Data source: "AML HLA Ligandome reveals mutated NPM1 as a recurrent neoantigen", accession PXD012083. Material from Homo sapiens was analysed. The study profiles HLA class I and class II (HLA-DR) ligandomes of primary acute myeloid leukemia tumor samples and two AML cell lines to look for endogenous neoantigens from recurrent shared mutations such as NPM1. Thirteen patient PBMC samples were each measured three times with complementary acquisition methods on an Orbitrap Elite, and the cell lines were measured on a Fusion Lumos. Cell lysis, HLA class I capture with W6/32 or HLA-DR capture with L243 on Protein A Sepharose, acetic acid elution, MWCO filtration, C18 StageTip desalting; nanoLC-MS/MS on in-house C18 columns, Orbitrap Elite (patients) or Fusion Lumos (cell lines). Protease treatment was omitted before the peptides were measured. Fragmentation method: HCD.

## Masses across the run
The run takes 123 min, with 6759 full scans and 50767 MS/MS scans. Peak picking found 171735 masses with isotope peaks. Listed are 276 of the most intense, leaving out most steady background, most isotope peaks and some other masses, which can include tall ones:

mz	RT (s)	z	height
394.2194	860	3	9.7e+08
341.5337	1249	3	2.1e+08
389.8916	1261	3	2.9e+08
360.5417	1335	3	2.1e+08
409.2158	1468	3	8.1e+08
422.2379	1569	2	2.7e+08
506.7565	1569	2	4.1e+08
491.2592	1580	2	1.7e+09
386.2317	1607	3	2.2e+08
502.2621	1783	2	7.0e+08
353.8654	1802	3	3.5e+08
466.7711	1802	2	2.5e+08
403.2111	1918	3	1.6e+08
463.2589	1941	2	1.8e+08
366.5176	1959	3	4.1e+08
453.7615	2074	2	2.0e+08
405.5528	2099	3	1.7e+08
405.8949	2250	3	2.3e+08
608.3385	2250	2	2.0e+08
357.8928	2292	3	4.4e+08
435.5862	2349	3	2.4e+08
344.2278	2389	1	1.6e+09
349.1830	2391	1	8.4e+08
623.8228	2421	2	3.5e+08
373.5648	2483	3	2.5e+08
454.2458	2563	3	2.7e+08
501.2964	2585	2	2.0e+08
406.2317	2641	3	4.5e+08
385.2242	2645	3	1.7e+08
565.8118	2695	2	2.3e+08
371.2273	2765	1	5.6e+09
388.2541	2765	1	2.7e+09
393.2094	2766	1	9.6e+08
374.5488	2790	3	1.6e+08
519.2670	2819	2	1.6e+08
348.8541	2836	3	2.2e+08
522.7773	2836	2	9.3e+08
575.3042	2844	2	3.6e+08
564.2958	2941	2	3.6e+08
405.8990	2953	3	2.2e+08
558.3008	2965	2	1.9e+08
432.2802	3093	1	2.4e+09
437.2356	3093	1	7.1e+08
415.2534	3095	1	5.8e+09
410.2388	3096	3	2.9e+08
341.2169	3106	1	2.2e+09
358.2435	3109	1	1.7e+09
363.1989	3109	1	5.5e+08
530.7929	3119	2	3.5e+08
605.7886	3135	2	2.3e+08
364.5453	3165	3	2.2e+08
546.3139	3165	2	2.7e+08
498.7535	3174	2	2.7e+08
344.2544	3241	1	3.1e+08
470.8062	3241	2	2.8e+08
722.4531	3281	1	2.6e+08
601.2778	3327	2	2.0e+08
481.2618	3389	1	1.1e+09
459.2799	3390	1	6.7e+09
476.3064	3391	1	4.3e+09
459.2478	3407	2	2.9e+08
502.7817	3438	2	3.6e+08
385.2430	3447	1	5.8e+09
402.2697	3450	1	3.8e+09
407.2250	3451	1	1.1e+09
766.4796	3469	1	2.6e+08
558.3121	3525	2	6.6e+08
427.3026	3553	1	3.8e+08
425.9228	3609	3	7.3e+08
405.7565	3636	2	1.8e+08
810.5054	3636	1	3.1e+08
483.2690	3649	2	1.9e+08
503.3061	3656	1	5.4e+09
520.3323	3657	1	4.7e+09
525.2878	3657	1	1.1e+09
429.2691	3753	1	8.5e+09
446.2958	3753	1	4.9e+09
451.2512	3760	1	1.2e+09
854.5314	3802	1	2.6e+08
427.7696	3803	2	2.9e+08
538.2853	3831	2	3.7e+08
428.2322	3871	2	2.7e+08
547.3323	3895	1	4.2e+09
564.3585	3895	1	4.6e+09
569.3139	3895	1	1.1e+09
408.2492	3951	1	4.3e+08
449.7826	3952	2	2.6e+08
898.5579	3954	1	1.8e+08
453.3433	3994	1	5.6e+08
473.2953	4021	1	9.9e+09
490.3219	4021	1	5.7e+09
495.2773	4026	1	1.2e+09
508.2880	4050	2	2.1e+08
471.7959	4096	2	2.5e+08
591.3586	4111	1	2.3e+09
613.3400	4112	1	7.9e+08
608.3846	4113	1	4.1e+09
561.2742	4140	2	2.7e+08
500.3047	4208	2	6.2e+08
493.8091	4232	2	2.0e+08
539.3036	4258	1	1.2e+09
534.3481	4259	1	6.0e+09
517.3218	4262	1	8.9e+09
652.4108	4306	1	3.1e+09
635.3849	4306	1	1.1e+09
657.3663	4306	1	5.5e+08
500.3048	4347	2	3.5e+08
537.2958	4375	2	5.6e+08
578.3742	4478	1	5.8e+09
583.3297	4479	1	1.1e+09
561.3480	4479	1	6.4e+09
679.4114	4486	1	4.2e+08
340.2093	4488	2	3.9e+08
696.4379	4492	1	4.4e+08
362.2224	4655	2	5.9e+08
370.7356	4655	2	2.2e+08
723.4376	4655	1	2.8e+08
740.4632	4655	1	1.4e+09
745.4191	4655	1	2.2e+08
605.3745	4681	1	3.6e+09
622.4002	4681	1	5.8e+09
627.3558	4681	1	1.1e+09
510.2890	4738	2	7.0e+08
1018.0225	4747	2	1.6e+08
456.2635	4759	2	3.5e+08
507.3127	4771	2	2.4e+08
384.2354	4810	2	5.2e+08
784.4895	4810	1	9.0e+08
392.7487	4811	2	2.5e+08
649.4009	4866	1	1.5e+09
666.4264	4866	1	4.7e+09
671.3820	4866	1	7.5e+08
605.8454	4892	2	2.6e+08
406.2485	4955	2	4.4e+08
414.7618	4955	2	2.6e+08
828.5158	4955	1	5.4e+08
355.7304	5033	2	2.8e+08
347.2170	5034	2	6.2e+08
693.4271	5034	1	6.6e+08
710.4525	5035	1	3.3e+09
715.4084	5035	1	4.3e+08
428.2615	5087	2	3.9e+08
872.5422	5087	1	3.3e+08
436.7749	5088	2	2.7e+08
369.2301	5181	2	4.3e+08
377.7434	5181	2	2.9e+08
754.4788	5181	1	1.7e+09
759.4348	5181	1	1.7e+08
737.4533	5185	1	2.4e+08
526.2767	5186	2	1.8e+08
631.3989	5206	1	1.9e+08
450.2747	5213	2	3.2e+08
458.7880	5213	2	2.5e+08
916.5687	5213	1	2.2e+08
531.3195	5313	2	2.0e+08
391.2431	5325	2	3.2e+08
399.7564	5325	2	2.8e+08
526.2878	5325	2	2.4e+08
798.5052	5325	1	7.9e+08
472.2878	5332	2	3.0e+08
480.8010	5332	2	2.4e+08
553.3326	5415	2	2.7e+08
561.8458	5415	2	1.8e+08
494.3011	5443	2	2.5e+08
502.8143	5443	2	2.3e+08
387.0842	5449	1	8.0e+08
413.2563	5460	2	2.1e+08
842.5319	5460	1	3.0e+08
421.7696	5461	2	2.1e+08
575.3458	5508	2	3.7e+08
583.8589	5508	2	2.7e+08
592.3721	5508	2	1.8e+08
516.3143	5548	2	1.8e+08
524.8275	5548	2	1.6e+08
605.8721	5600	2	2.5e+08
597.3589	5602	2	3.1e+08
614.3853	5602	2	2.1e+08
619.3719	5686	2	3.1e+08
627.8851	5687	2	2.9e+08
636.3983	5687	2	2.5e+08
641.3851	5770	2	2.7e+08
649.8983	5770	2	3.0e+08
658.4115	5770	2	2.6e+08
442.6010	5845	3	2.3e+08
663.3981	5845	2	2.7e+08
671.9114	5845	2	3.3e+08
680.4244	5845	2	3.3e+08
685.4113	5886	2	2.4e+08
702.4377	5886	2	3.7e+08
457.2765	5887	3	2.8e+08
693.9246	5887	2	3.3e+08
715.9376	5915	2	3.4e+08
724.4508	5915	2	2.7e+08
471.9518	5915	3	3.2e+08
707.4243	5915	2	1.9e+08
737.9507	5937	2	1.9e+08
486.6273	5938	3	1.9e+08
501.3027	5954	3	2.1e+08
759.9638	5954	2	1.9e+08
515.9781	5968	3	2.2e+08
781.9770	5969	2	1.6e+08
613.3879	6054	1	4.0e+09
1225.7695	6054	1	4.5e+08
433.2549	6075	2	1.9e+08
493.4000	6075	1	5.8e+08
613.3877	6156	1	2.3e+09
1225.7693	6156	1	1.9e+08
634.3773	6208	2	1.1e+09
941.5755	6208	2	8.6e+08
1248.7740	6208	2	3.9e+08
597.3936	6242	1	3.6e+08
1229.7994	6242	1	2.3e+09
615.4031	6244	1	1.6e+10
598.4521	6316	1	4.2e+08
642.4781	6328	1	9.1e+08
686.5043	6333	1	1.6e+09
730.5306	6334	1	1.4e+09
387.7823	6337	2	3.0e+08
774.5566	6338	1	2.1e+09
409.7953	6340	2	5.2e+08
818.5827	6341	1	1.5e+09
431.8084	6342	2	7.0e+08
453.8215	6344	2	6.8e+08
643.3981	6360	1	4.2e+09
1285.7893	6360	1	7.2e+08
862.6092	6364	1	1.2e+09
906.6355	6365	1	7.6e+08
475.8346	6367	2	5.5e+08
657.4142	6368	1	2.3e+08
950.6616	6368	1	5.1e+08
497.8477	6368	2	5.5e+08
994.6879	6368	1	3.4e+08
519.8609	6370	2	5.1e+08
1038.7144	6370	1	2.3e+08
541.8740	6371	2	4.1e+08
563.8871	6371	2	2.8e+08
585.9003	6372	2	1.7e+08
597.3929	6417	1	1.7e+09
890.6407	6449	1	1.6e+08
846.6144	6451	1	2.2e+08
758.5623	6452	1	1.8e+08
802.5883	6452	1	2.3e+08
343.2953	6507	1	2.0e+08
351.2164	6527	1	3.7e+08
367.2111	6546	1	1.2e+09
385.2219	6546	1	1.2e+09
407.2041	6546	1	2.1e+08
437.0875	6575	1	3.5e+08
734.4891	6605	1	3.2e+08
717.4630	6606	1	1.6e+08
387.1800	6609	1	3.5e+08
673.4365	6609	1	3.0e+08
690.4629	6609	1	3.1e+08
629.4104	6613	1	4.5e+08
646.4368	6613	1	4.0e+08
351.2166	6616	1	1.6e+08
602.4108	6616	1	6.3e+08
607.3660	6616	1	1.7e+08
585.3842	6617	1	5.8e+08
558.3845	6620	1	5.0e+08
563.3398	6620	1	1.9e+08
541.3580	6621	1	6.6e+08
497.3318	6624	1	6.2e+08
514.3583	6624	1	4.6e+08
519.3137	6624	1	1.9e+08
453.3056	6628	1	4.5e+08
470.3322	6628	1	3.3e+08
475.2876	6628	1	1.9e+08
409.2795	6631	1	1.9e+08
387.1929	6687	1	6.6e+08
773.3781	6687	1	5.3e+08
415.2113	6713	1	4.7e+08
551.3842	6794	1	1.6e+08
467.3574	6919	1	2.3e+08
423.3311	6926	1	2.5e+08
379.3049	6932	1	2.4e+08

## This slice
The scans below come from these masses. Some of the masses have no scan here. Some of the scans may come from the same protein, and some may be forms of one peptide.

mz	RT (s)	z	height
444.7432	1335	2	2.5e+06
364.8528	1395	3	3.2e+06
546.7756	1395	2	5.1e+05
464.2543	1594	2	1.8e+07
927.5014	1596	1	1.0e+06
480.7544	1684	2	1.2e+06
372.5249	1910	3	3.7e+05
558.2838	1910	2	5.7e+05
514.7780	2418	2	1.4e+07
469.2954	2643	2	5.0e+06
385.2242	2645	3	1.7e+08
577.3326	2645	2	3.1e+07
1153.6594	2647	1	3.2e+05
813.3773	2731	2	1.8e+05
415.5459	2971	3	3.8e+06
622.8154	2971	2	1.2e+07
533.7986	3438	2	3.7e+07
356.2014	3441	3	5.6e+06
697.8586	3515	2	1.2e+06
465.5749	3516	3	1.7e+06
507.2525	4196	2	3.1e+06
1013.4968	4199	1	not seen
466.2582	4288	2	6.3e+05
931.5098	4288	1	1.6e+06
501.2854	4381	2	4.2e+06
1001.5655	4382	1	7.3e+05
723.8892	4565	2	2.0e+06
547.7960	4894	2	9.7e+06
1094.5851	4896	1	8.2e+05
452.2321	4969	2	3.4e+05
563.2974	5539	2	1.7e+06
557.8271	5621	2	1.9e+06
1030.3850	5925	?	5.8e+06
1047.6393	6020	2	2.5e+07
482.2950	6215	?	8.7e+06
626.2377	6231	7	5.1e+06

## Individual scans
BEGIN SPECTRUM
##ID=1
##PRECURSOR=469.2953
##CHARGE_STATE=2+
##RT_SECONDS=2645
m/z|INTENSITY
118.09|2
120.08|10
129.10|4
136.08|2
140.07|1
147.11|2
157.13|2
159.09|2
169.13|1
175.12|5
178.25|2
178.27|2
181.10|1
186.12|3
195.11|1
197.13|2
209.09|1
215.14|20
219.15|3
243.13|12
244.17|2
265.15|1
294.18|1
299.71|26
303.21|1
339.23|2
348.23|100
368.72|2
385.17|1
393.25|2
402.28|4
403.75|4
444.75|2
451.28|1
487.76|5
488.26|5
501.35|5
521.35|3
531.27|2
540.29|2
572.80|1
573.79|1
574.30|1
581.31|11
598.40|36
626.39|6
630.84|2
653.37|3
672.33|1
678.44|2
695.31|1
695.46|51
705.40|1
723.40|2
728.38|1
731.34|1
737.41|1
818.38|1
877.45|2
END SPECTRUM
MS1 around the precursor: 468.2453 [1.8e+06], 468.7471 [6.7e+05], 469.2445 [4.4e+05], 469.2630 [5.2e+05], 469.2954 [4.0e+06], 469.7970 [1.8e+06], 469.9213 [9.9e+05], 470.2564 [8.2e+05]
Marked peaks: 169.13 (int(PV-CO)) | 175.12 (y1) | 195.11 (int(PP)) | 197.13 (int(PV)) | 215.14 (a2) | 243.13 (b2) | 294.18 (int(PPV)) | 299.71 (y5²⁺) | 303.21 (y2) | 348.23 (y6²⁺) | 393.25 (int(PPVV)) | 402.28 (y3) | 403.75 (y7-H2O²⁺) | 501.35 (y4) | 521.35 (int(PPVVK)) | 598.40 (y5) | 678.44 (y6-NH3) | 695.46 (y6)
Call: LEPPVVKR (almost certain)
Source protein: Protein phosphatase 1 regulatory subunit 12A (PPP1R12A, O14974)

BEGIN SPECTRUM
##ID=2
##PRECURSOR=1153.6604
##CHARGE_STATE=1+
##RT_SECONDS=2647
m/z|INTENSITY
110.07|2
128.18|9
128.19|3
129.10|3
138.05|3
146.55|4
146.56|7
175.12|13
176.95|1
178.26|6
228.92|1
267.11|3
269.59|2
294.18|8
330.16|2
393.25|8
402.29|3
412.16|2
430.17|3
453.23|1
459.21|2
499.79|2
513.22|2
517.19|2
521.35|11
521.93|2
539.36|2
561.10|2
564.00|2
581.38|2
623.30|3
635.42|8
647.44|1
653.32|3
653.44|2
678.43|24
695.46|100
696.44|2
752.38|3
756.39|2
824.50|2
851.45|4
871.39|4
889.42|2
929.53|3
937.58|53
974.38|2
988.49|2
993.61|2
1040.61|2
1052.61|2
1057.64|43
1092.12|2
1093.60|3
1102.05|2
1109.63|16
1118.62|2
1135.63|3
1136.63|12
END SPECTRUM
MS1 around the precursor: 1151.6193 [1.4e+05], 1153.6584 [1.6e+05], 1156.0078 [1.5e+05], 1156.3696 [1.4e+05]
Relative to scan 1, the neutral mass is about 216.08 Da heavier. Recurring here: scan 1's y1, y3 and y6. Moved by the same mass: that scan's b2 to 459.21 (b4 here).
Marked peaks: 175.12 (y1) | 294.18 (int(PPV)) | 330.16 (b3) | 393.25 (int(PPVV)) | 402.29 (y3) | 459.21 (b4) | 521.35 (int(PPVVK)) | 581.38 (y5-NH3) | 653.32 (b6) | 678.43 (y6-NH3) | 695.46 (y6) | 752.38 (b7) | 824.50 (y7) | 851.45 (b8) | 937.58 (y8) | 1052.61 (y9) | 1136.63 (p-NH3)
Call: TDLEPPVVKR (almost certain)
Source protein: Protein phosphatase 1 regulatory subunit 12A (PPP1R12A, O14974)

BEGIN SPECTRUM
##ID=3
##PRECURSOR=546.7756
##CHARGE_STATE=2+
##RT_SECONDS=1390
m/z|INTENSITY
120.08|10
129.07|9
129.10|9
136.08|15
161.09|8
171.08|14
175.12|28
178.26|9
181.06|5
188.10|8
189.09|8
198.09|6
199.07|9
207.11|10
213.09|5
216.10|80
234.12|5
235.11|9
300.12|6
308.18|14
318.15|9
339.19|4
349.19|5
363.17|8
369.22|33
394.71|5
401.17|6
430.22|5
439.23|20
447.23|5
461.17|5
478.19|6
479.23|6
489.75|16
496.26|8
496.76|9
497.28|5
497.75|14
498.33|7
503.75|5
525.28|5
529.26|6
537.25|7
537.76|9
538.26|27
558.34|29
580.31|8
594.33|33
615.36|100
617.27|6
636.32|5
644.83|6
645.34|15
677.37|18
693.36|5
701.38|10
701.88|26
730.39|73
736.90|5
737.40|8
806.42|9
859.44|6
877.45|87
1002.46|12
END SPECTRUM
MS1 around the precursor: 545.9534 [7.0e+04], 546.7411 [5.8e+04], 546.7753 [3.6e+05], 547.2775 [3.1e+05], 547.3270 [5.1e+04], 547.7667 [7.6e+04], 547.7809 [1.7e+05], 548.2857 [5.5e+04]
Marked peaks: 120.08 (imm(F)) | 175.12 (y1) | 188.10 (a2) | 198.09 (b2-H2O) | 199.07 (b2-NH3) | 216.10 (b2) | 308.18 (y6²⁺) | 363.17 (b3) | 430.22 (y8-H2O²⁺) | 439.23 (y8²⁺) | 461.17 (b4-NH3) | 478.19 (b4) | 496.26 (y9²⁺) | 496.76 (y9²⁺ 13C) | 538.26 (p-NH3²⁺) | 558.34 (y5) | 615.36 (y6) | 730.39 (y7) | 859.44 (y8-H2O) | 877.45 (y8)
Call: TNFDGPSAKR (almost certain)
Source protein: EKC/KEOPS complex subunit GON7 (GON7, Q9BXV9)

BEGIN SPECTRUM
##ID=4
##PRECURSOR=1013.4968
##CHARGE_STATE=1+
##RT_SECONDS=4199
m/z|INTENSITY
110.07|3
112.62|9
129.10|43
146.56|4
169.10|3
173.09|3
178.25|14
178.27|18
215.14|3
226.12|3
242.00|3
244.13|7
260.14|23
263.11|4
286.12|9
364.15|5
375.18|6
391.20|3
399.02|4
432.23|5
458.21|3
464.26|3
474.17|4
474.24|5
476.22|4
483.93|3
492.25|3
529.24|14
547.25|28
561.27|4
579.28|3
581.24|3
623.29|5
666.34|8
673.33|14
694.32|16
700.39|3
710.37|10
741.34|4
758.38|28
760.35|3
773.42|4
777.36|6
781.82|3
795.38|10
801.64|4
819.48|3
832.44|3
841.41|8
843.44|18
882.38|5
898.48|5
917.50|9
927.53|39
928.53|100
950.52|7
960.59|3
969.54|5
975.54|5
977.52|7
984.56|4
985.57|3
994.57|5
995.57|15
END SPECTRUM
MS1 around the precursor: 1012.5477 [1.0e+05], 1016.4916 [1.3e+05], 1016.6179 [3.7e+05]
Marked peaks: 173.09 (b2) | 432.23 (b4) | 529.24 (b5-H2O) | 547.25 (b5) | 694.32 (b6) | 710.37 (y6) | 777.36 (b7-H2O) | 795.38 (b7) | 841.41 (y7)
Call: ATMKDFTSL (almost certain)
Source protein: Cyclin-F (CCNF, P41002)

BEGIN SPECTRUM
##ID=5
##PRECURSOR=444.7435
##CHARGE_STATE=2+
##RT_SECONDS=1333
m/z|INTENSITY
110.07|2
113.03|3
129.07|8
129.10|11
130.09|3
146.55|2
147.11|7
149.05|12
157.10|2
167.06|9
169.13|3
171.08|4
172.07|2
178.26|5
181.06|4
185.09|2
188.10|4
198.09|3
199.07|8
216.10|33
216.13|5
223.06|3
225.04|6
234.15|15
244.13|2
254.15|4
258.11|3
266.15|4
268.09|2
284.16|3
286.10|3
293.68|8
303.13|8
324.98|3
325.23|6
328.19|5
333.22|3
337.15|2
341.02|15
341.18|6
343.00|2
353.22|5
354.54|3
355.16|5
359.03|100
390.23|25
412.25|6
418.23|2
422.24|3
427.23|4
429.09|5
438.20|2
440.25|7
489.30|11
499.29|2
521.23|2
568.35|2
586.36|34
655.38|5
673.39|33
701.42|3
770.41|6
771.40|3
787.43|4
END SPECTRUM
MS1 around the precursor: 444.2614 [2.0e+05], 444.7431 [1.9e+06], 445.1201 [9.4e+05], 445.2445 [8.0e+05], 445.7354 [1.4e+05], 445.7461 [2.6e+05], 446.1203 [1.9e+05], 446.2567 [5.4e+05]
Marked peaks: 129.10 (y1-H2O) | 130.09 (y1-NH3) | 147.11 (y1) | 157.10 (int(VG)) | 185.09 (int(SP)) | 188.10 (a2) | 198.09 (b2-H2O) | 199.07 (b2-NH3) | 216.10 (b2) | 216.13 (y2-H2O) | 234.15 (y2) | 244.13 (int(GVS)) | 254.15 (int(PVG)) | 266.15 (int(SPV-H2O)) | 284.16 (int(SPV)) | 286.10 (b3-NH3) | 293.68 (y6²⁺) | 303.13 (b3) | 328.19 (y7-H2O²⁺) | 333.22 (y3) | 341.18 (int(SPVG)) | 353.22 (int(PVGV)) | 390.23 (y4) | 440.25 (int(PVGVS)) | 489.30 (y5) | 568.35 (y6-H2O) | 586.36 (y6) | 655.38 (y7-H2O) | 673.39 (y7) | 770.41 (y8-NH3) | 787.43 (y8)
Call: TNSPVGVSK (almost certain)
Source protein: Histone-lysine N-methyltransferase, H3 lysine-36 specific (NSD1, Q96L73)

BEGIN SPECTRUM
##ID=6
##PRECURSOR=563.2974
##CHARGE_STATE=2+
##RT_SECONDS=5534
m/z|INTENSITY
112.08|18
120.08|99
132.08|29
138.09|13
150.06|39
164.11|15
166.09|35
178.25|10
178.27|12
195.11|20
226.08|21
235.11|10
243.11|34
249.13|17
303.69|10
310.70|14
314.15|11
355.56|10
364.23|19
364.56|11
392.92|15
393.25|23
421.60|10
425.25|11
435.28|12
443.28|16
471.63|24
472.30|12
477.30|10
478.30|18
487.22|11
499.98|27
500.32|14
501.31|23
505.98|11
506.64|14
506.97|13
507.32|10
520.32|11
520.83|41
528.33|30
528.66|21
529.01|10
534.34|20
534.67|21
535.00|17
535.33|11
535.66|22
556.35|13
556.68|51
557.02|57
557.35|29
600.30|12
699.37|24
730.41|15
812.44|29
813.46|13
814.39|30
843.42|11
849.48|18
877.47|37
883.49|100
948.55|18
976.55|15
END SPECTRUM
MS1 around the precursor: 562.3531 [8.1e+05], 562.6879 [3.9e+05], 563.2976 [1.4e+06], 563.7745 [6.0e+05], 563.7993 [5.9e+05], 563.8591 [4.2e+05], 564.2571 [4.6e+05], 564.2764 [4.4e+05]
Marked peaks: 120.08 (imm(F)) | 150.06 (y1) | 226.08 (b2-NH3) | 243.11 (b2) | 249.13 (y2) | 314.15 (b3) | 699.37 (y5) | 730.41 (b6) | 812.44 (y6) | 849.48 (a7) | 877.47 (b7) | 883.49 (y7) | 948.55 (a8) | 976.55 (b8)
Call: NQAIRFFVM (almost certain)
Source protein: Tricarboxylate transport protein, mitochondrial (SLC25A1, P53007)

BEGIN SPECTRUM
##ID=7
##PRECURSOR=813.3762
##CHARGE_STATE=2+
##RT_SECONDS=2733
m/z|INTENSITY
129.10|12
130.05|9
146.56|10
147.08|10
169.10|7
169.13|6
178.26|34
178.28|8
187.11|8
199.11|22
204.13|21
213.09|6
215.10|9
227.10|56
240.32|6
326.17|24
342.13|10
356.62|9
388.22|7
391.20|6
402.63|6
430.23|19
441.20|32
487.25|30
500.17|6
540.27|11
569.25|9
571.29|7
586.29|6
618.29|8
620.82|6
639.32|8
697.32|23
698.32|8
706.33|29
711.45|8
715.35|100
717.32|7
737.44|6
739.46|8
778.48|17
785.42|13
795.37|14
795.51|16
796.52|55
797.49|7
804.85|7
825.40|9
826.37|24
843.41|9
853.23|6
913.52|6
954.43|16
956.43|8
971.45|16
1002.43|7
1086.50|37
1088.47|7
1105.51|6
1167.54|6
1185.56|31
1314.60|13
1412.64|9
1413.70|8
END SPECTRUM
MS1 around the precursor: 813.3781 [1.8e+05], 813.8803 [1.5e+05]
Marked peaks: 129.10 (y1-H2O) | 187.11 (a2) | 199.11 (int(PE-CO)) | 204.13 (y2) | 213.09 (int(DP)) | 215.10 (b2) | 227.10 (int(PE)) | 326.17 (int(PEV)) | 342.13 (int(DPE)) | 430.23 (y4) | 441.20 (b4) | 487.25 (y5) | 540.27 (b5) | 618.29 (y6) | 697.32 (y7-H2O) | 698.32 (y7-NH3) | 706.33 (y13²⁺) | 715.35 (y7) | 804.85 (p-NH3²⁺) | 825.40 (y8-H2O) | 826.37 (y8-NH3) | 843.41 (y8) | 954.43 (y9-NH3) | 971.45 (y9) | 1086.50 (y10) | 1167.54 (y11-H2O) | 1185.56 (y11) | 1314.60 (y12)
Call: VDPEVDQQPMGPEGK (almost certain)
Source protein: POZ-, AT hook-, and zinc finger-containing protein 1 (PATZ1, Q9HBE1)

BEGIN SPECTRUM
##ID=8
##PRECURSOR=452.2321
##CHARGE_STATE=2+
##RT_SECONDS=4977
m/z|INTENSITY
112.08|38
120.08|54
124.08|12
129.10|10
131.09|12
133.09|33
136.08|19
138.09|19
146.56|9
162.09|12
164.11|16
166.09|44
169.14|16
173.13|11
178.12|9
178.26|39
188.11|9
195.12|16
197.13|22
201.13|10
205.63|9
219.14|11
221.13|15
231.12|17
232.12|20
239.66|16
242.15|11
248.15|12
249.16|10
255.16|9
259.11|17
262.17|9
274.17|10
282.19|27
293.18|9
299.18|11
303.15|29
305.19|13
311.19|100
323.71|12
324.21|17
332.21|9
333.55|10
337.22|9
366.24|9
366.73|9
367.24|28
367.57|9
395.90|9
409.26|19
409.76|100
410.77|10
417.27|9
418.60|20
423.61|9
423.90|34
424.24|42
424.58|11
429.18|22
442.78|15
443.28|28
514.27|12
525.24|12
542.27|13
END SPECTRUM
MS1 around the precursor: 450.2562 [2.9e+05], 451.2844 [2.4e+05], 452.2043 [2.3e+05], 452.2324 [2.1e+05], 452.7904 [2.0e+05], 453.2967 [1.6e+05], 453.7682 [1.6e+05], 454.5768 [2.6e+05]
Marked peaks: 120.08 (imm(F)) | 166.09 (y1) | 429.18 (b4) | 525.24 (b5-NH3) | 542.27 (b5)
Call: NEQGLPVF (less likely)
Source protein: BCL-6 corepressor (BCOR, Q6W2J9), if the peptide is right

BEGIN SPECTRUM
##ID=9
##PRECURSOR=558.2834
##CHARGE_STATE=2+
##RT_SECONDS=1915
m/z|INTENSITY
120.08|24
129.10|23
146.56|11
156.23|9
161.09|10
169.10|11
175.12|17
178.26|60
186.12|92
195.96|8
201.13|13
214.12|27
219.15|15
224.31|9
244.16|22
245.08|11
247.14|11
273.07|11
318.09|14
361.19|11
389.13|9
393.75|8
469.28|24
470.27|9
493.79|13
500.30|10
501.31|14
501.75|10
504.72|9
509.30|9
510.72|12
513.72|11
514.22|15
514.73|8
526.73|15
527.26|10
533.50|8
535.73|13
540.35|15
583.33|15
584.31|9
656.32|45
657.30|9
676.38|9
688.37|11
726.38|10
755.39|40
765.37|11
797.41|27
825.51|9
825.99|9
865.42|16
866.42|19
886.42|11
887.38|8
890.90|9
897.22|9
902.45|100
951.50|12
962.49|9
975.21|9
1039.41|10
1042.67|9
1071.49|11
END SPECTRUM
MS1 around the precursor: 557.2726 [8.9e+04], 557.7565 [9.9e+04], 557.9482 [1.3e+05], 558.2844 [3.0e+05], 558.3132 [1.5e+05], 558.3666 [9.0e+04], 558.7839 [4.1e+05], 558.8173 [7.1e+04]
Marked peaks: 120.08 (imm(F)) | 175.12 (y1) | 186.12 (a2) | 214.12 (b2) | 361.19 (b3) | 527.26 (y4) | 656.32 (y5) | 755.39 (y6) | 902.45 (y7)
Call: NVFVETHNR (almost certain)
Source protein: Histone-lysine N-methyltransferase SETDB2 (SETDB2, Q96T68)

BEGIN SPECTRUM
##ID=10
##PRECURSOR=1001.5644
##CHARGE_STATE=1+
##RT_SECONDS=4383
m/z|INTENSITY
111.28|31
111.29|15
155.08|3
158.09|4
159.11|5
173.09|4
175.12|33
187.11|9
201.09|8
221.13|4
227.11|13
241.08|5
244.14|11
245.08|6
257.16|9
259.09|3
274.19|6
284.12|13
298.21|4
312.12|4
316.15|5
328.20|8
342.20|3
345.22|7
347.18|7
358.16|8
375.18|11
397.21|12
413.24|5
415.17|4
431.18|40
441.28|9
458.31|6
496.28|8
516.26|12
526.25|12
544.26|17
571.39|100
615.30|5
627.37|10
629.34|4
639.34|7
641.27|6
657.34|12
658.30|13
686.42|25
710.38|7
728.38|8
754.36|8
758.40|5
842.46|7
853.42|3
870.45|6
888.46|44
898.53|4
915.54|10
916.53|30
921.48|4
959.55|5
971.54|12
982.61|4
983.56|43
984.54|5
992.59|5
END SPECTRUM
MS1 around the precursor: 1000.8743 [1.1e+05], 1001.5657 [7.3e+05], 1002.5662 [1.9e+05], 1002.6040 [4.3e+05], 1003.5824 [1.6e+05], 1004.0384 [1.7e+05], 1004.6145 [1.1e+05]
Marked peaks: 159.11 (a2) | 175.12 (y1) | 187.11 (b2) | 245.08 (int(ED)) | 274.19 (y2) | 298.21 (int(ILA)) | 316.15 (b3) | 342.20 (int(DIL)) | 345.22 (y3) | 413.24 (int(DILA)) | 431.18 (b4) | 441.28 (y4-NH3) | 458.31 (y4) | 516.26 (a5) | 526.25 (b5-H2O) | 544.26 (b5) | 571.39 (y5) | 639.34 (b6-H2O) | 657.34 (b6) | 686.42 (y6) | 710.38 (b7-H2O) | 728.38 (b7) | 983.56 (p-H2O) | 984.54 (p-NH3)
Call: SVEDILAVR (almost certain)
Source protein: Cyclin-F (CCNF, P41002)

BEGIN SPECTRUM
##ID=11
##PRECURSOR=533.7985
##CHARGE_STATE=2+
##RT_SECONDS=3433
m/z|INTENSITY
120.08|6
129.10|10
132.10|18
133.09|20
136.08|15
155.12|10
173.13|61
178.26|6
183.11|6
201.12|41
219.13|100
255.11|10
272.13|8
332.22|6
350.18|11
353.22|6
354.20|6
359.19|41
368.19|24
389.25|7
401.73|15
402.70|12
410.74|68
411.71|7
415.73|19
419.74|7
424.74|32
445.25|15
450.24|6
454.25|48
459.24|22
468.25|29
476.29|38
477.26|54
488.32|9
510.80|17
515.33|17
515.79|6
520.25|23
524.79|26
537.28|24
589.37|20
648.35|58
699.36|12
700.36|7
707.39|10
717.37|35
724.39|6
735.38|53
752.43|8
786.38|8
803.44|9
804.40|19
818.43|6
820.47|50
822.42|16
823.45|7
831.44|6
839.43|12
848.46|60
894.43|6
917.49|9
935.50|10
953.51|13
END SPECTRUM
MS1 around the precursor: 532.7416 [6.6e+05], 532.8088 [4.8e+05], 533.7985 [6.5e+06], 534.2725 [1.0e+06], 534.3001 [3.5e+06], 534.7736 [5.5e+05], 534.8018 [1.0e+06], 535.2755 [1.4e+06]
Marked peaks: 120.08 (imm(F)) | 132.10 (y1) | 201.12 (y2-H2O) | 219.13 (y2) | 255.11 (b2-NH3) | 272.13 (b2) | 332.22 (y3) | 359.19 (b6-H2O²⁺) | 368.19 (b6²⁺) | 415.73 (b7-H2O²⁺) | 424.74 (b7²⁺) | 459.24 (b8-H2O²⁺) | 468.25 (b8²⁺) | 476.29 (y8²⁺) | 520.25 (b4) | 524.79 (p-H2O²⁺) | 648.35 (b5) | 707.39 (a6) | 717.37 (b6-H2O) | 735.38 (b6) | 820.47 (a7) | 831.44 (b7-NH3) | 848.46 (b7) | 917.49 (b8-H2O) | 935.50 (b8)
Call: DRFTKSISI (almost certain)
Source protein: Lanosterol synthase (LSS, P48449)

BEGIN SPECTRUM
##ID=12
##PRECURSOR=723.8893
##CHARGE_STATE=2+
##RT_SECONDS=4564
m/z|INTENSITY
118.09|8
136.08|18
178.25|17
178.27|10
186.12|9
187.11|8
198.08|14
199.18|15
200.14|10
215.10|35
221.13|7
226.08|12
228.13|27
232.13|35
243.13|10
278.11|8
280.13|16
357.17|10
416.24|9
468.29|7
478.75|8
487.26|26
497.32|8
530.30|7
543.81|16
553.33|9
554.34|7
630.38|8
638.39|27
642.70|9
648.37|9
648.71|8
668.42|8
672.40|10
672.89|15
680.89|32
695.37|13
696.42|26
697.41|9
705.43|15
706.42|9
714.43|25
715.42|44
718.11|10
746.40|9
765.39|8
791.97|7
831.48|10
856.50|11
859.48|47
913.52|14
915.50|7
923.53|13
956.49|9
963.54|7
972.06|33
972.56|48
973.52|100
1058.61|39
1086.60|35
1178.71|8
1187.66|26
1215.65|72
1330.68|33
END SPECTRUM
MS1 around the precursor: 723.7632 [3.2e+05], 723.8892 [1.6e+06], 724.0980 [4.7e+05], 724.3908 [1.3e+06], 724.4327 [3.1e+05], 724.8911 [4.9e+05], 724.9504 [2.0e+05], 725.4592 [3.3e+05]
Marked peaks: 118.09 (y1) | 136.08 (imm(Y)) | 200.14 (a2) | 215.10 (y2-NH3) | 228.13 (b2) | 232.13 (y2) | 243.13 (int(LE)) | 278.11 (int(YN)) | 357.17 (int(NLE)) | 478.75 (b8-NH3²⁺) | 487.26 (b8²⁺) | 497.32 (b4) | 543.81 (b9²⁺) | 668.42 (a6) | 696.42 (b6) | 859.48 (b7) | 956.49 (b8-NH3) | 973.52 (b8) | 1058.61 (a9) | 1086.60 (b9) | 1187.66 (a10) | 1215.65 (b10)
Call: LNIRQAYNLENV (almost certain)
Source protein: Protein polybromo-1 (PBRM1, Q86U86)

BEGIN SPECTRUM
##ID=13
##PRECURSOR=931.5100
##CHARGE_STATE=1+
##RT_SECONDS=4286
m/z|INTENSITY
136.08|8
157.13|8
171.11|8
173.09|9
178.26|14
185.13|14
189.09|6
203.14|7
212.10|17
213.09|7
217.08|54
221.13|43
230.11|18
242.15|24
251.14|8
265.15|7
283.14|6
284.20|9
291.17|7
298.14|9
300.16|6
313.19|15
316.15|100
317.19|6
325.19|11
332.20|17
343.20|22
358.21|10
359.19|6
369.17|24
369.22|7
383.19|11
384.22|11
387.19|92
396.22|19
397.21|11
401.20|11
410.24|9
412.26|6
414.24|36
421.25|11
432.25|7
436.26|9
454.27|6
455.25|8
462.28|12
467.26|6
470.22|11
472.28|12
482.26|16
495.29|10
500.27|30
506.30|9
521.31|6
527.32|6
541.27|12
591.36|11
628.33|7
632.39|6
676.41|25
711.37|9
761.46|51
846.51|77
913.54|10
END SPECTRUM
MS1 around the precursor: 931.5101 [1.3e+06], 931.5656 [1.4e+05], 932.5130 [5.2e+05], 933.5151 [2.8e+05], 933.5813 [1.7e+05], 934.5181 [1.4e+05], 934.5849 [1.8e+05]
Marked peaks: 185.13 (y2-H2O) | 189.09 (a2) | 203.14 (y2) | 217.08 (b2) | 284.20 (int(VAL)) | 300.16 (int(EVA)) | 313.19 (int(ALQ)) | 316.15 (b3) | 325.19 (int(LQT-H2O)) | 343.20 (int(LQT)) | 359.19 (a4) | 369.17 (b4-H2O) | 387.19 (b4) | 412.26 (int(VALQ)) | 414.24 (y4-H2O) | 432.25 (y4) | 472.28 (a5) | 482.26 (b5-H2O) | 500.27 (b5) | 527.32 (y5-H2O) | 628.33 (b6) | 711.37 (b7-H2O)
Call: SEVALQTAL (almost certain)
Source protein: Protein furry homolog-like (FRYL, O94915) (or a close relative)

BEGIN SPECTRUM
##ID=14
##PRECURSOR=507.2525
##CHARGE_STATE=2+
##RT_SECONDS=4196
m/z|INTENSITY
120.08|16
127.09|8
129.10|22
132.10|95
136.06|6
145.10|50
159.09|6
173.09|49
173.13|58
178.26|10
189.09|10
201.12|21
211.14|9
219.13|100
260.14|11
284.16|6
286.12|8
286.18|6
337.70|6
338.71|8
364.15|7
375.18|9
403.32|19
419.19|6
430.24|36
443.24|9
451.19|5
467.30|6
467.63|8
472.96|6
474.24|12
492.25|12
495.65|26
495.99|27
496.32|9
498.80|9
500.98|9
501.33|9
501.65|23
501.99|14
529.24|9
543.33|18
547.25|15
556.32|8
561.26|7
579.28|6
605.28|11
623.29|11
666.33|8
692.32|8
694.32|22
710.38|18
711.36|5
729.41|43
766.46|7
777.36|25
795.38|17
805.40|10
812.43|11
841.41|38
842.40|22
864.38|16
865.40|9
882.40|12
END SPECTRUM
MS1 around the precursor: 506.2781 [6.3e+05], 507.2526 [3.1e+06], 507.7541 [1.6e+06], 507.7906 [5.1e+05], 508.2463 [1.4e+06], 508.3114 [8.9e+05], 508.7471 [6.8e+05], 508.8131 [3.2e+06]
Same neutral mass as scan 4, in a different charge state and at about the same time. Shared peaks include scan 4's b2, b5, b6, b7, y6 and y7.
Marked peaks: 120.08 (imm(F)) | 132.10 (y1) | 145.10 (a2) | 173.09 (b2) | 189.09 (int(TS)) | 201.12 (y2-H2O) | 219.13 (y2) | 260.14 (int(MK)) | 286.12 (b3-H2O) | 364.15 (int(DFT)) | 451.19 (int(DFTS)) | 492.25 (int(KDFT)) | 529.24 (b5-H2O) | 547.25 (b5) | 666.33 (a6) | 694.32 (b6) | 710.38 (y6) | 777.36 (b7-H2O) | 795.38 (b7) | 841.41 (y7) | 864.38 (b8-H2O) | 882.40 (b8)
Call: ATMKDFTSL (almost certain)
Source protein: Cyclin-F (CCNF, P41002)

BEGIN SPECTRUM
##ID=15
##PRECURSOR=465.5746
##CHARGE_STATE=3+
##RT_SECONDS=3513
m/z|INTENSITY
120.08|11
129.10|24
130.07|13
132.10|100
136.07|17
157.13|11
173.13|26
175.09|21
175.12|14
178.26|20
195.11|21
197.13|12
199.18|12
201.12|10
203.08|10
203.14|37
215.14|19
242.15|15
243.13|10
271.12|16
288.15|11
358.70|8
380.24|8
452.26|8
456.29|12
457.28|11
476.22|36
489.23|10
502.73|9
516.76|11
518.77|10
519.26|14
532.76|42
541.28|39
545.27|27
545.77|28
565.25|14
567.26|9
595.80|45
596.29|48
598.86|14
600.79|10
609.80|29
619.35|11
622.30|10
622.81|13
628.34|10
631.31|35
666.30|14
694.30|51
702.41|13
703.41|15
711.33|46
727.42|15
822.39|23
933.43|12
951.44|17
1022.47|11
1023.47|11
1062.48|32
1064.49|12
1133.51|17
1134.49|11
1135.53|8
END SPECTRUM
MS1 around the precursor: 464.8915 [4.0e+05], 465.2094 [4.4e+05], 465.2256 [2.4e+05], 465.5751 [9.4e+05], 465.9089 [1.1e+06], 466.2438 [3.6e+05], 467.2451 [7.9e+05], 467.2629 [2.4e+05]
Marked peaks: 132.10 (y1) | 136.07 (imm(Y)) | 203.14 (y2) | 271.12 (b2-NH3) | 288.15 (b2) | 476.22 (b7²⁺) | 532.76 (b8²⁺) | 545.77 (y9-NH3²⁺) | 565.25 (b4) | 666.30 (a5) | 694.30 (b5) | 822.39 (b6) | 951.44 (b7)
Call: MRYNEKELQAL (almost certain)
Source protein: Pleckstrin homology domain-containing family J member 1 (PLEKHJ1, Q9NW61)

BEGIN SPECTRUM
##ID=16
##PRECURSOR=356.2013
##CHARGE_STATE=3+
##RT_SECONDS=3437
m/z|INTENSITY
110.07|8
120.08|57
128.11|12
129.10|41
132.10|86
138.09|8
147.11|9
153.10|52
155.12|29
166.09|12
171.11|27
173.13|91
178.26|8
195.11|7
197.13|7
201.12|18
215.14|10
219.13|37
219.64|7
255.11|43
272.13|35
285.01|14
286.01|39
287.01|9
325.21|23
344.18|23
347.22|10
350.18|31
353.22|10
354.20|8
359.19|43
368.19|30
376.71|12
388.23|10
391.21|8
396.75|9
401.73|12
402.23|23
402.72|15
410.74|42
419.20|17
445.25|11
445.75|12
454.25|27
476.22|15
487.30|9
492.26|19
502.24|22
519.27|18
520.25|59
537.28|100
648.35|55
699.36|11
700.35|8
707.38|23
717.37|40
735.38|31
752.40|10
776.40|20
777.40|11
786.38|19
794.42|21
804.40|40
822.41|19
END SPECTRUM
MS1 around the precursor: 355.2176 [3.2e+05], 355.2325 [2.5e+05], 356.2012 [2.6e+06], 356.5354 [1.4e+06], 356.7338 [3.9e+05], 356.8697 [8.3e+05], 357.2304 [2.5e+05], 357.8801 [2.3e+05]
The same neutral mass as scan 11, in a different charge state and at about the same time. Recurring here: that scan's b2, b4, b5, b6, b6²⁺, y1 and y2.
Marked peaks: 120.08 (imm(F)) | 132.10 (y1) | 201.12 (y2-H2O) | 219.13 (y2) | 255.11 (b2-NH3) | 272.13 (b2) | 359.19 (b6-H2O²⁺) | 368.19 (b6²⁺) | 391.21 (a3) | 419.20 (b3) | 492.26 (a4) | 502.24 (b4-H2O) | 520.25 (b4) | 648.35 (b5) | 707.38 (a6) | 717.37 (b6-H2O) | 735.38 (b6)
Call: DRFTKSISI (almost certain)
Source protein: Lanosterol synthase (LSS, P48449)

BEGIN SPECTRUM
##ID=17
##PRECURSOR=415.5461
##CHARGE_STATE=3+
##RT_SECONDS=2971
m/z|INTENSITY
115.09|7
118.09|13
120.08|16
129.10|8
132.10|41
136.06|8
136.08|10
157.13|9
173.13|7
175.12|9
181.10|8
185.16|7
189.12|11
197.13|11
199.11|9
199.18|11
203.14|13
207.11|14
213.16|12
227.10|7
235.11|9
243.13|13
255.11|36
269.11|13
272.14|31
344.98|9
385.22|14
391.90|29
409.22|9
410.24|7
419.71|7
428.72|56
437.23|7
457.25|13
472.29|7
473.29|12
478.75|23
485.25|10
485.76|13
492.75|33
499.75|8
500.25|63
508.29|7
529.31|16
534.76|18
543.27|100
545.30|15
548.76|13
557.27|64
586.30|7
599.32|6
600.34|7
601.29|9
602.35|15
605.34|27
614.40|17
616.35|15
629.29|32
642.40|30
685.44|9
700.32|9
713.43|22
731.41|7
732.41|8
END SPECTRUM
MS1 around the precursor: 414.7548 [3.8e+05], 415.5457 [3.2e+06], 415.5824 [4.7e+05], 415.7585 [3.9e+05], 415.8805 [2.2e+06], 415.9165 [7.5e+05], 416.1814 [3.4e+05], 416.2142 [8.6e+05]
Marked peaks: 132.10 (y1) | 243.13 (y2-H2O) | 255.11 (b2-NH3) | 272.14 (b2) | 385.22 (b3) | 419.71 (b7-H2O²⁺) | 428.72 (b7²⁺) | 485.25 (int(EARQ)) | 492.75 (b8²⁺) | 500.25 (b4) | 545.30 (y4) | 548.76 (b9-NH3²⁺) | 557.27 (b9²⁺) | 599.32 (y5-NH3) | 601.29 (a5) | 616.35 (y5) | 629.29 (b5) | 700.32 (b6)
Call: DRIDEARQEL (almost certain)
Source protein: ADP-ribosylation factor 6 (ARF6, P62330)

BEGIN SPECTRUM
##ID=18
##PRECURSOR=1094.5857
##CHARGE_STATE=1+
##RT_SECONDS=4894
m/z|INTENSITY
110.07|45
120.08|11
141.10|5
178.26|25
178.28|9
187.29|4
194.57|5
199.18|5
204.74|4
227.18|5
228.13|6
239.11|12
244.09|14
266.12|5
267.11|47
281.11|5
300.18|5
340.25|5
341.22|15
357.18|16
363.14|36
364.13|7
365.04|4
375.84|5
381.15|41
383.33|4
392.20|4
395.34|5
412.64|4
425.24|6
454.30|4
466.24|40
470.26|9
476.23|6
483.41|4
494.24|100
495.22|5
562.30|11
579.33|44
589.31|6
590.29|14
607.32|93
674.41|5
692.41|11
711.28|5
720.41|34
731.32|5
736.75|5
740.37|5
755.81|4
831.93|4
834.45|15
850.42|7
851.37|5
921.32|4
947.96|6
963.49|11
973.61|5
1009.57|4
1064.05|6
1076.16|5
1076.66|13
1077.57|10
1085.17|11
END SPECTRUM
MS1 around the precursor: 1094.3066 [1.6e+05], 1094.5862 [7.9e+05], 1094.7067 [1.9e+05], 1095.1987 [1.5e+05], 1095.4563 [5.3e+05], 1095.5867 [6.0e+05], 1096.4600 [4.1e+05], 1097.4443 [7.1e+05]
Marked peaks: 110.07 (imm(H)) | 199.18 (int(LL-CO)) | 227.18 (int(LL)) | 228.13 (int(NL)) | 239.11 (a2) | 244.09 (int(EN)) | 267.11 (b2) | 341.22 (int(NLL)) | 357.18 (y3-H2O) | 381.15 (b3) | 466.24 (a4) | 470.26 (y4-H2O) | 476.23 (b4-H2O) | 494.24 (b4) | 579.33 (a5) | 589.31 (b5-H2O) | 590.29 (b5-NH3) | 607.32 (b5) | 692.41 (a6) | 720.41 (b6) | 834.45 (b7) | 963.49 (b8) | 1077.57 (p-NH3)
Call: HENLLINEL (almost certain)
Source protein: Centrosomal protein 20 (CEP20, Q96NB1)

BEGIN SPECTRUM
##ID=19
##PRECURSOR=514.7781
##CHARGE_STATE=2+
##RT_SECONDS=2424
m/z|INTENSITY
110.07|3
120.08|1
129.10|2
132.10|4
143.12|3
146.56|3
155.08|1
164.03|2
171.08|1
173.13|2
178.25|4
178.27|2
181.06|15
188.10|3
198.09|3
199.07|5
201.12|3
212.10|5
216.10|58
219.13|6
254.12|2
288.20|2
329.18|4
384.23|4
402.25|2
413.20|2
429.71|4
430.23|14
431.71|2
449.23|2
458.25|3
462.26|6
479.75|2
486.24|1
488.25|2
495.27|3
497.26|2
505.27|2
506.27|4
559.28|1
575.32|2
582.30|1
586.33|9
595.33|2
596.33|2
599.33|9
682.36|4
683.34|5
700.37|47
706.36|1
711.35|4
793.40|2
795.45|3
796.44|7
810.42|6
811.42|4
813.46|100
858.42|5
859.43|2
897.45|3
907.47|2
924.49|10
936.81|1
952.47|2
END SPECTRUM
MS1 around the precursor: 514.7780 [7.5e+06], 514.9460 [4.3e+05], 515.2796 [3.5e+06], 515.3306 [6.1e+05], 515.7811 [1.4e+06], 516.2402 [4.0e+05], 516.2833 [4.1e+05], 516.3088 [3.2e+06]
Marked peaks: 132.10 (y1) | 188.10 (a2) | 198.09 (b2-H2O) | 199.07 (b2-NH3) | 201.12 (y2-H2O) | 212.10 (int(PN)) | 216.10 (b2) | 219.13 (y2) | 329.18 (b3) | 384.23 (int(LNR)) | 413.20 (y4-NH3) | 430.23 (y4) | 449.23 (b8²⁺) | 462.26 (y8-H2O²⁺) | 506.27 (p-NH3²⁺) | 582.30 (b5-NH3) | 586.33 (y5) | 599.33 (b5) | 682.36 (y6-H2O) | 683.34 (y6-NH3) | 700.37 (y6) | 793.40 (b7-NH3) | 795.45 (y7-H2O) | 796.44 (y7-NH3) | 810.42 (b7) | 813.46 (y7) | 897.45 (b8) | 924.49 (y8-NH3)
Call: SQLNRPNSL (almost certain)
Source protein: Protein phosphatase 1 regulatory subunit 12A (PPP1R12A, O14974)

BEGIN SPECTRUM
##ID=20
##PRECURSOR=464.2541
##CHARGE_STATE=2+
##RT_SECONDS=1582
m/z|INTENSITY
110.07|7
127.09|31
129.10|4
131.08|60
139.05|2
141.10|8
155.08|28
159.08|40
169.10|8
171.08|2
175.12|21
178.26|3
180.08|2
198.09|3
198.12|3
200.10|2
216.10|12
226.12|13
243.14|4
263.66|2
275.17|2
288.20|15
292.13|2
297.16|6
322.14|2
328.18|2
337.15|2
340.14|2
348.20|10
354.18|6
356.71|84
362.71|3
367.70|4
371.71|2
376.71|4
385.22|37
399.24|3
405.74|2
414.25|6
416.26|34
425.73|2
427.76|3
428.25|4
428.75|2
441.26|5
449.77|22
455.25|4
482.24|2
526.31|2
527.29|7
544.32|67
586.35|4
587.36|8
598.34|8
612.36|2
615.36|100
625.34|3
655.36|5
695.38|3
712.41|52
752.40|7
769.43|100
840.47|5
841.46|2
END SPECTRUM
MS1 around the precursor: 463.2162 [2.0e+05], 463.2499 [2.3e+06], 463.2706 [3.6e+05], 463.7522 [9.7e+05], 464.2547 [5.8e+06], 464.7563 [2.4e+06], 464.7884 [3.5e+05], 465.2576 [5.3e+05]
Marked peaks: 141.10 (int(PA-CO)) | 169.10 (int(PA)) | 175.12 (y1) | 198.09 (b2-H2O) | 200.10 (int(AQ)) | 216.10 (b2) | 297.16 (int(PAQ)) | 348.20 (y6-NH3²⁺) | 356.71 (y6²⁺) | 399.24 (y3-NH3) | 416.26 (y3) | 526.31 (y4-H2O) | 527.29 (y4-NH3) | 544.32 (y4) | 598.34 (y5-NH3) | 615.36 (y5) | 695.38 (y6-NH3) | 712.41 (y6)
Call: QSPAQLQR (almost certain)
Source protein: Cadherin-related family member 1 (CDHR1, Q96JP9)

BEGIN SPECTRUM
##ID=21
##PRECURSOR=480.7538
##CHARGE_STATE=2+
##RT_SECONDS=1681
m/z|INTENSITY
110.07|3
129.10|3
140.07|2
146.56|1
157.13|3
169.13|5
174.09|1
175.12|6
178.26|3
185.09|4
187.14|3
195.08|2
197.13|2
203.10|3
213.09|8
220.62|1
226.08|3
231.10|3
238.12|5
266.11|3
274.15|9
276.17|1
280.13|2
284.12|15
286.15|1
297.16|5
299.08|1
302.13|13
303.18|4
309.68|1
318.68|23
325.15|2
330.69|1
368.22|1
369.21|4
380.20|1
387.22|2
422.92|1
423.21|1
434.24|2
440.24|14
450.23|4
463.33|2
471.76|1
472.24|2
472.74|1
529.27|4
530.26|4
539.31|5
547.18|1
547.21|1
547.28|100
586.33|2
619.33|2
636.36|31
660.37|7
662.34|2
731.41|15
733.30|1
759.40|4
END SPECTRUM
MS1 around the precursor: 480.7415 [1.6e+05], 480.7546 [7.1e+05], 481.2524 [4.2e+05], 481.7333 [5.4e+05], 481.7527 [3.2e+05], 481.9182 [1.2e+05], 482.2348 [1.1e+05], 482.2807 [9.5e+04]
Marked peaks: 110.07 (imm(H)) | 175.12 (y1) | 226.08 (b2) | 286.15 (y2-NH3) | 297.16 (a3) | 303.18 (y2) | 318.68 (y5²⁺) | 325.15 (b3) | 368.22 (y6²⁺) | 423.21 (y3-NH3) | 440.24 (y3) | 472.24 (p-NH3²⁺) | 539.31 (y4) | 619.33 (y5-NH3) | 636.36 (y5)
Call: (-17.03)-QNVPVHQR (almost certain)
Source protein: Protein furry homolog-like (FRYL, O94915)

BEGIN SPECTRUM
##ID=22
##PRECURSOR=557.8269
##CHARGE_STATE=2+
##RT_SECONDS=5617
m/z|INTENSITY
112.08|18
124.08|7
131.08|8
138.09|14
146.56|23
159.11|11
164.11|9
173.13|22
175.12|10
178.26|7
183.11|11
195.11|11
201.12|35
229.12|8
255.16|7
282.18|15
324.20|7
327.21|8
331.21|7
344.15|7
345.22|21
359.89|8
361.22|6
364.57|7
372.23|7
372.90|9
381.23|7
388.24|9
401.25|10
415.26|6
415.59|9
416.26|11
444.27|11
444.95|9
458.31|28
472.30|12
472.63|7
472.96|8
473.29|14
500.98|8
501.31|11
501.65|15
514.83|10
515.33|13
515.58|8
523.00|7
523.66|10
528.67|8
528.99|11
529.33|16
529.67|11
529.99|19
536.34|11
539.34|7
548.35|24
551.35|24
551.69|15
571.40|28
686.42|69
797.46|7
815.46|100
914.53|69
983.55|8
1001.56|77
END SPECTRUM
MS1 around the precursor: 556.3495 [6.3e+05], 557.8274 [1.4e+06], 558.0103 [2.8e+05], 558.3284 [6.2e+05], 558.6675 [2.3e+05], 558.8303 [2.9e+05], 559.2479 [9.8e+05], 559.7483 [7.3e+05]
Against scan 10, this peptide measures about 113.08 Da heavier. Recurring here: that scan's y1, y3, y4, y5 and y6.
Marked peaks: 173.13 (a2) | 175.12 (y1) | 183.11 (b2-H2O) | 201.12 (b2) | 229.12 (int(VE)) | 282.18 (b3-H2O) | 345.22 (y3) | 458.31 (y4) | 571.40 (y5) | 686.42 (y6) | 797.46 (y7-H2O) | 815.46 (y7) | 914.53 (y8) | 983.55 (y9-H2O) | 1001.56 (y9)
Call: LSVEDILAVR (almost certain)
Source protein: Cyclin-F (CCNF, P41002)

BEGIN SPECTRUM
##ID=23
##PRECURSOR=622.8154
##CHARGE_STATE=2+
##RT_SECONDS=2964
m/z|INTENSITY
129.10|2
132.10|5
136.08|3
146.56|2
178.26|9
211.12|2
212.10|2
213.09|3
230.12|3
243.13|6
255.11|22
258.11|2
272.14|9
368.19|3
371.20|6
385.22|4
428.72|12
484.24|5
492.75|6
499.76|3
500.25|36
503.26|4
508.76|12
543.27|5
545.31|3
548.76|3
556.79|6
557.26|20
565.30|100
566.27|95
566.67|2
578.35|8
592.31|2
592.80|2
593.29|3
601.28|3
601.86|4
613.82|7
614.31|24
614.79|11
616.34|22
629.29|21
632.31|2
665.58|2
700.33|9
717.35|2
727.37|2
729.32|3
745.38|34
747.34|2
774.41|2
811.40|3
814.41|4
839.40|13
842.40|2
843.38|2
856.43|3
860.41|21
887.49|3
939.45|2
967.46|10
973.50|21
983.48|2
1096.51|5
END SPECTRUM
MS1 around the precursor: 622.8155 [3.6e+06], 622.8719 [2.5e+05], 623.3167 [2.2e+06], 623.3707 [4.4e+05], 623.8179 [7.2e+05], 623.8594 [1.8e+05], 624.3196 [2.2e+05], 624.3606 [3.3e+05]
The same neutral mass as scan 17, in a different charge state and at about the same time. Recurring here: scan 17's b4, b5, b6, b7²⁺, b8²⁺, b9²⁺, y1 and y5.
Marked peaks: 132.10 (y1) | 230.12 (int(QE-CO)) | 243.13 (y2-H2O) | 255.11 (b2-NH3) | 258.11 (int(QE)) | 272.14 (b2) | 368.19 (b3-NH3) | 385.22 (b3) | 428.72 (b7²⁺) | 484.24 (b8-NH3²⁺) | 492.75 (b8²⁺) | 500.25 (b4) | 556.79 (y9-NH3²⁺) | 557.26 (b9²⁺) | 565.30 (y9²⁺) | 616.34 (y5) | 629.29 (b5) | 700.33 (b6) | 727.37 (y6-H2O) | 745.38 (y6) | 839.40 (b7-NH3) | 842.40 (y7-H2O) | 843.38 (y7-NH3) | 856.43 (b7) | 860.41 (y7) | 967.46 (b8-NH3) | 973.50 (y8) | 1096.51 (b9-NH3)
Call: DRIDEARQEL (almost certain)
Source protein: ADP-ribosylation factor 6 (ARF6, P62330)

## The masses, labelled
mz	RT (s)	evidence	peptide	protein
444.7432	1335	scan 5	TNSPVGVSK	NSD1
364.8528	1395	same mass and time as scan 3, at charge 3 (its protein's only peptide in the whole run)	TNFDGPSAKR	GON7 (rests on one peptide)
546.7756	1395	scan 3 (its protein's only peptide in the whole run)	TNFDGPSAKR	GON7 (rests on one peptide)
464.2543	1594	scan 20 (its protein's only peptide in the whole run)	QSPAQLQR	CDHR1 (rests on one peptide)
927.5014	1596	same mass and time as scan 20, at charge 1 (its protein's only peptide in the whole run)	QSPAQLQR	CDHR1 (rests on one peptide)
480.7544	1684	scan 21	(-17.03)-QNVPVHQR	FRYL
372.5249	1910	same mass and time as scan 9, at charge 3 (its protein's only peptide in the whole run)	NVFVETHNR	SETDB2 (rests on one peptide)
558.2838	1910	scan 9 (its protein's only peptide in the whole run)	NVFVETHNR	SETDB2 (rests on one peptide)
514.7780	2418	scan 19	SQLNRPNSL	PPP1R12A
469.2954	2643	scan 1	LEPPVVKR	PPP1R12A
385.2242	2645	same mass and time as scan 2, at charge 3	TDLEPPVVKR	PPP1R12A
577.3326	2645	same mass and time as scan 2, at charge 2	TDLEPPVVKR	PPP1R12A
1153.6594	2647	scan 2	TDLEPPVVKR	PPP1R12A
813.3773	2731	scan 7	VDPEVDQQPMGPEGK	PATZ1
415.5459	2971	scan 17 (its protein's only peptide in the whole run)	DRIDEARQEL	ARF6 (rests on one peptide)
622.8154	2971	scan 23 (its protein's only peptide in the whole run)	DRIDEARQEL	ARF6 (rests on one peptide)
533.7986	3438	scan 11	DRFTKSISI	LSS
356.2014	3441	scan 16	DRFTKSISI	LSS
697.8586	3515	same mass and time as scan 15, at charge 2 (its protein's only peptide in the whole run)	MRYNEKELQAL	PLEKHJ1 (rests on one peptide)
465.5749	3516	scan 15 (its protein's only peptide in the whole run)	MRYNEKELQAL	PLEKHJ1 (rests on one peptide)
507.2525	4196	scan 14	ATMKDFTSL	CCNF
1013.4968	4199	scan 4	ATMKDFTSL	CCNF
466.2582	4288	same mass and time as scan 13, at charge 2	SEVALQTAL	FRYL (or a close relative)
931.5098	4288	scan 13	SEVALQTAL	FRYL (or a close relative)
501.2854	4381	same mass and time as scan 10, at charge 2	SVEDILAVR	CCNF
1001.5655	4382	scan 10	SVEDILAVR	CCNF
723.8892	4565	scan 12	LNIRQAYNLENV	PBRM1
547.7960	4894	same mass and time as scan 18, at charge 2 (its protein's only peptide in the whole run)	HENLLINEL	CEP20 (rests on one peptide)
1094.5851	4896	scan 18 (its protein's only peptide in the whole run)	HENLLINEL	CEP20 (rests on one peptide)
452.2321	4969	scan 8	NEQGLPVF (only a guess)	BCOR, if the peptide is right
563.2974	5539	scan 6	NQAIRFFVM	SLC25A1
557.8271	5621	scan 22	LSVEDILAVR	CCNF
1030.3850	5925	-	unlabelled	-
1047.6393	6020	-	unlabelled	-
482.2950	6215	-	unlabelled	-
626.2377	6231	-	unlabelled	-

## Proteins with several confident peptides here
- Scans 1, 2 and 19: 3 peptides of Protein phosphatase 1 regulatory subunit 12A (PPP1R12A, O14974). These scans cover residues 22-31 and 795-803 of its 1030 residues.
- Scans 4, 10, 14 and 22: 3 peptides of Cyclin-F (CCNF, P41002). These scans cover residues 47-56 and 321-329 of its 786 residues.
- Scans 13 and 21: 2 peptides of Protein furry homolog-like (FRYL, O94915). These scans cover residues 1053-1060 and 1810-1818 of its 3013 residues. 1 of the peptides could also come from a close relative.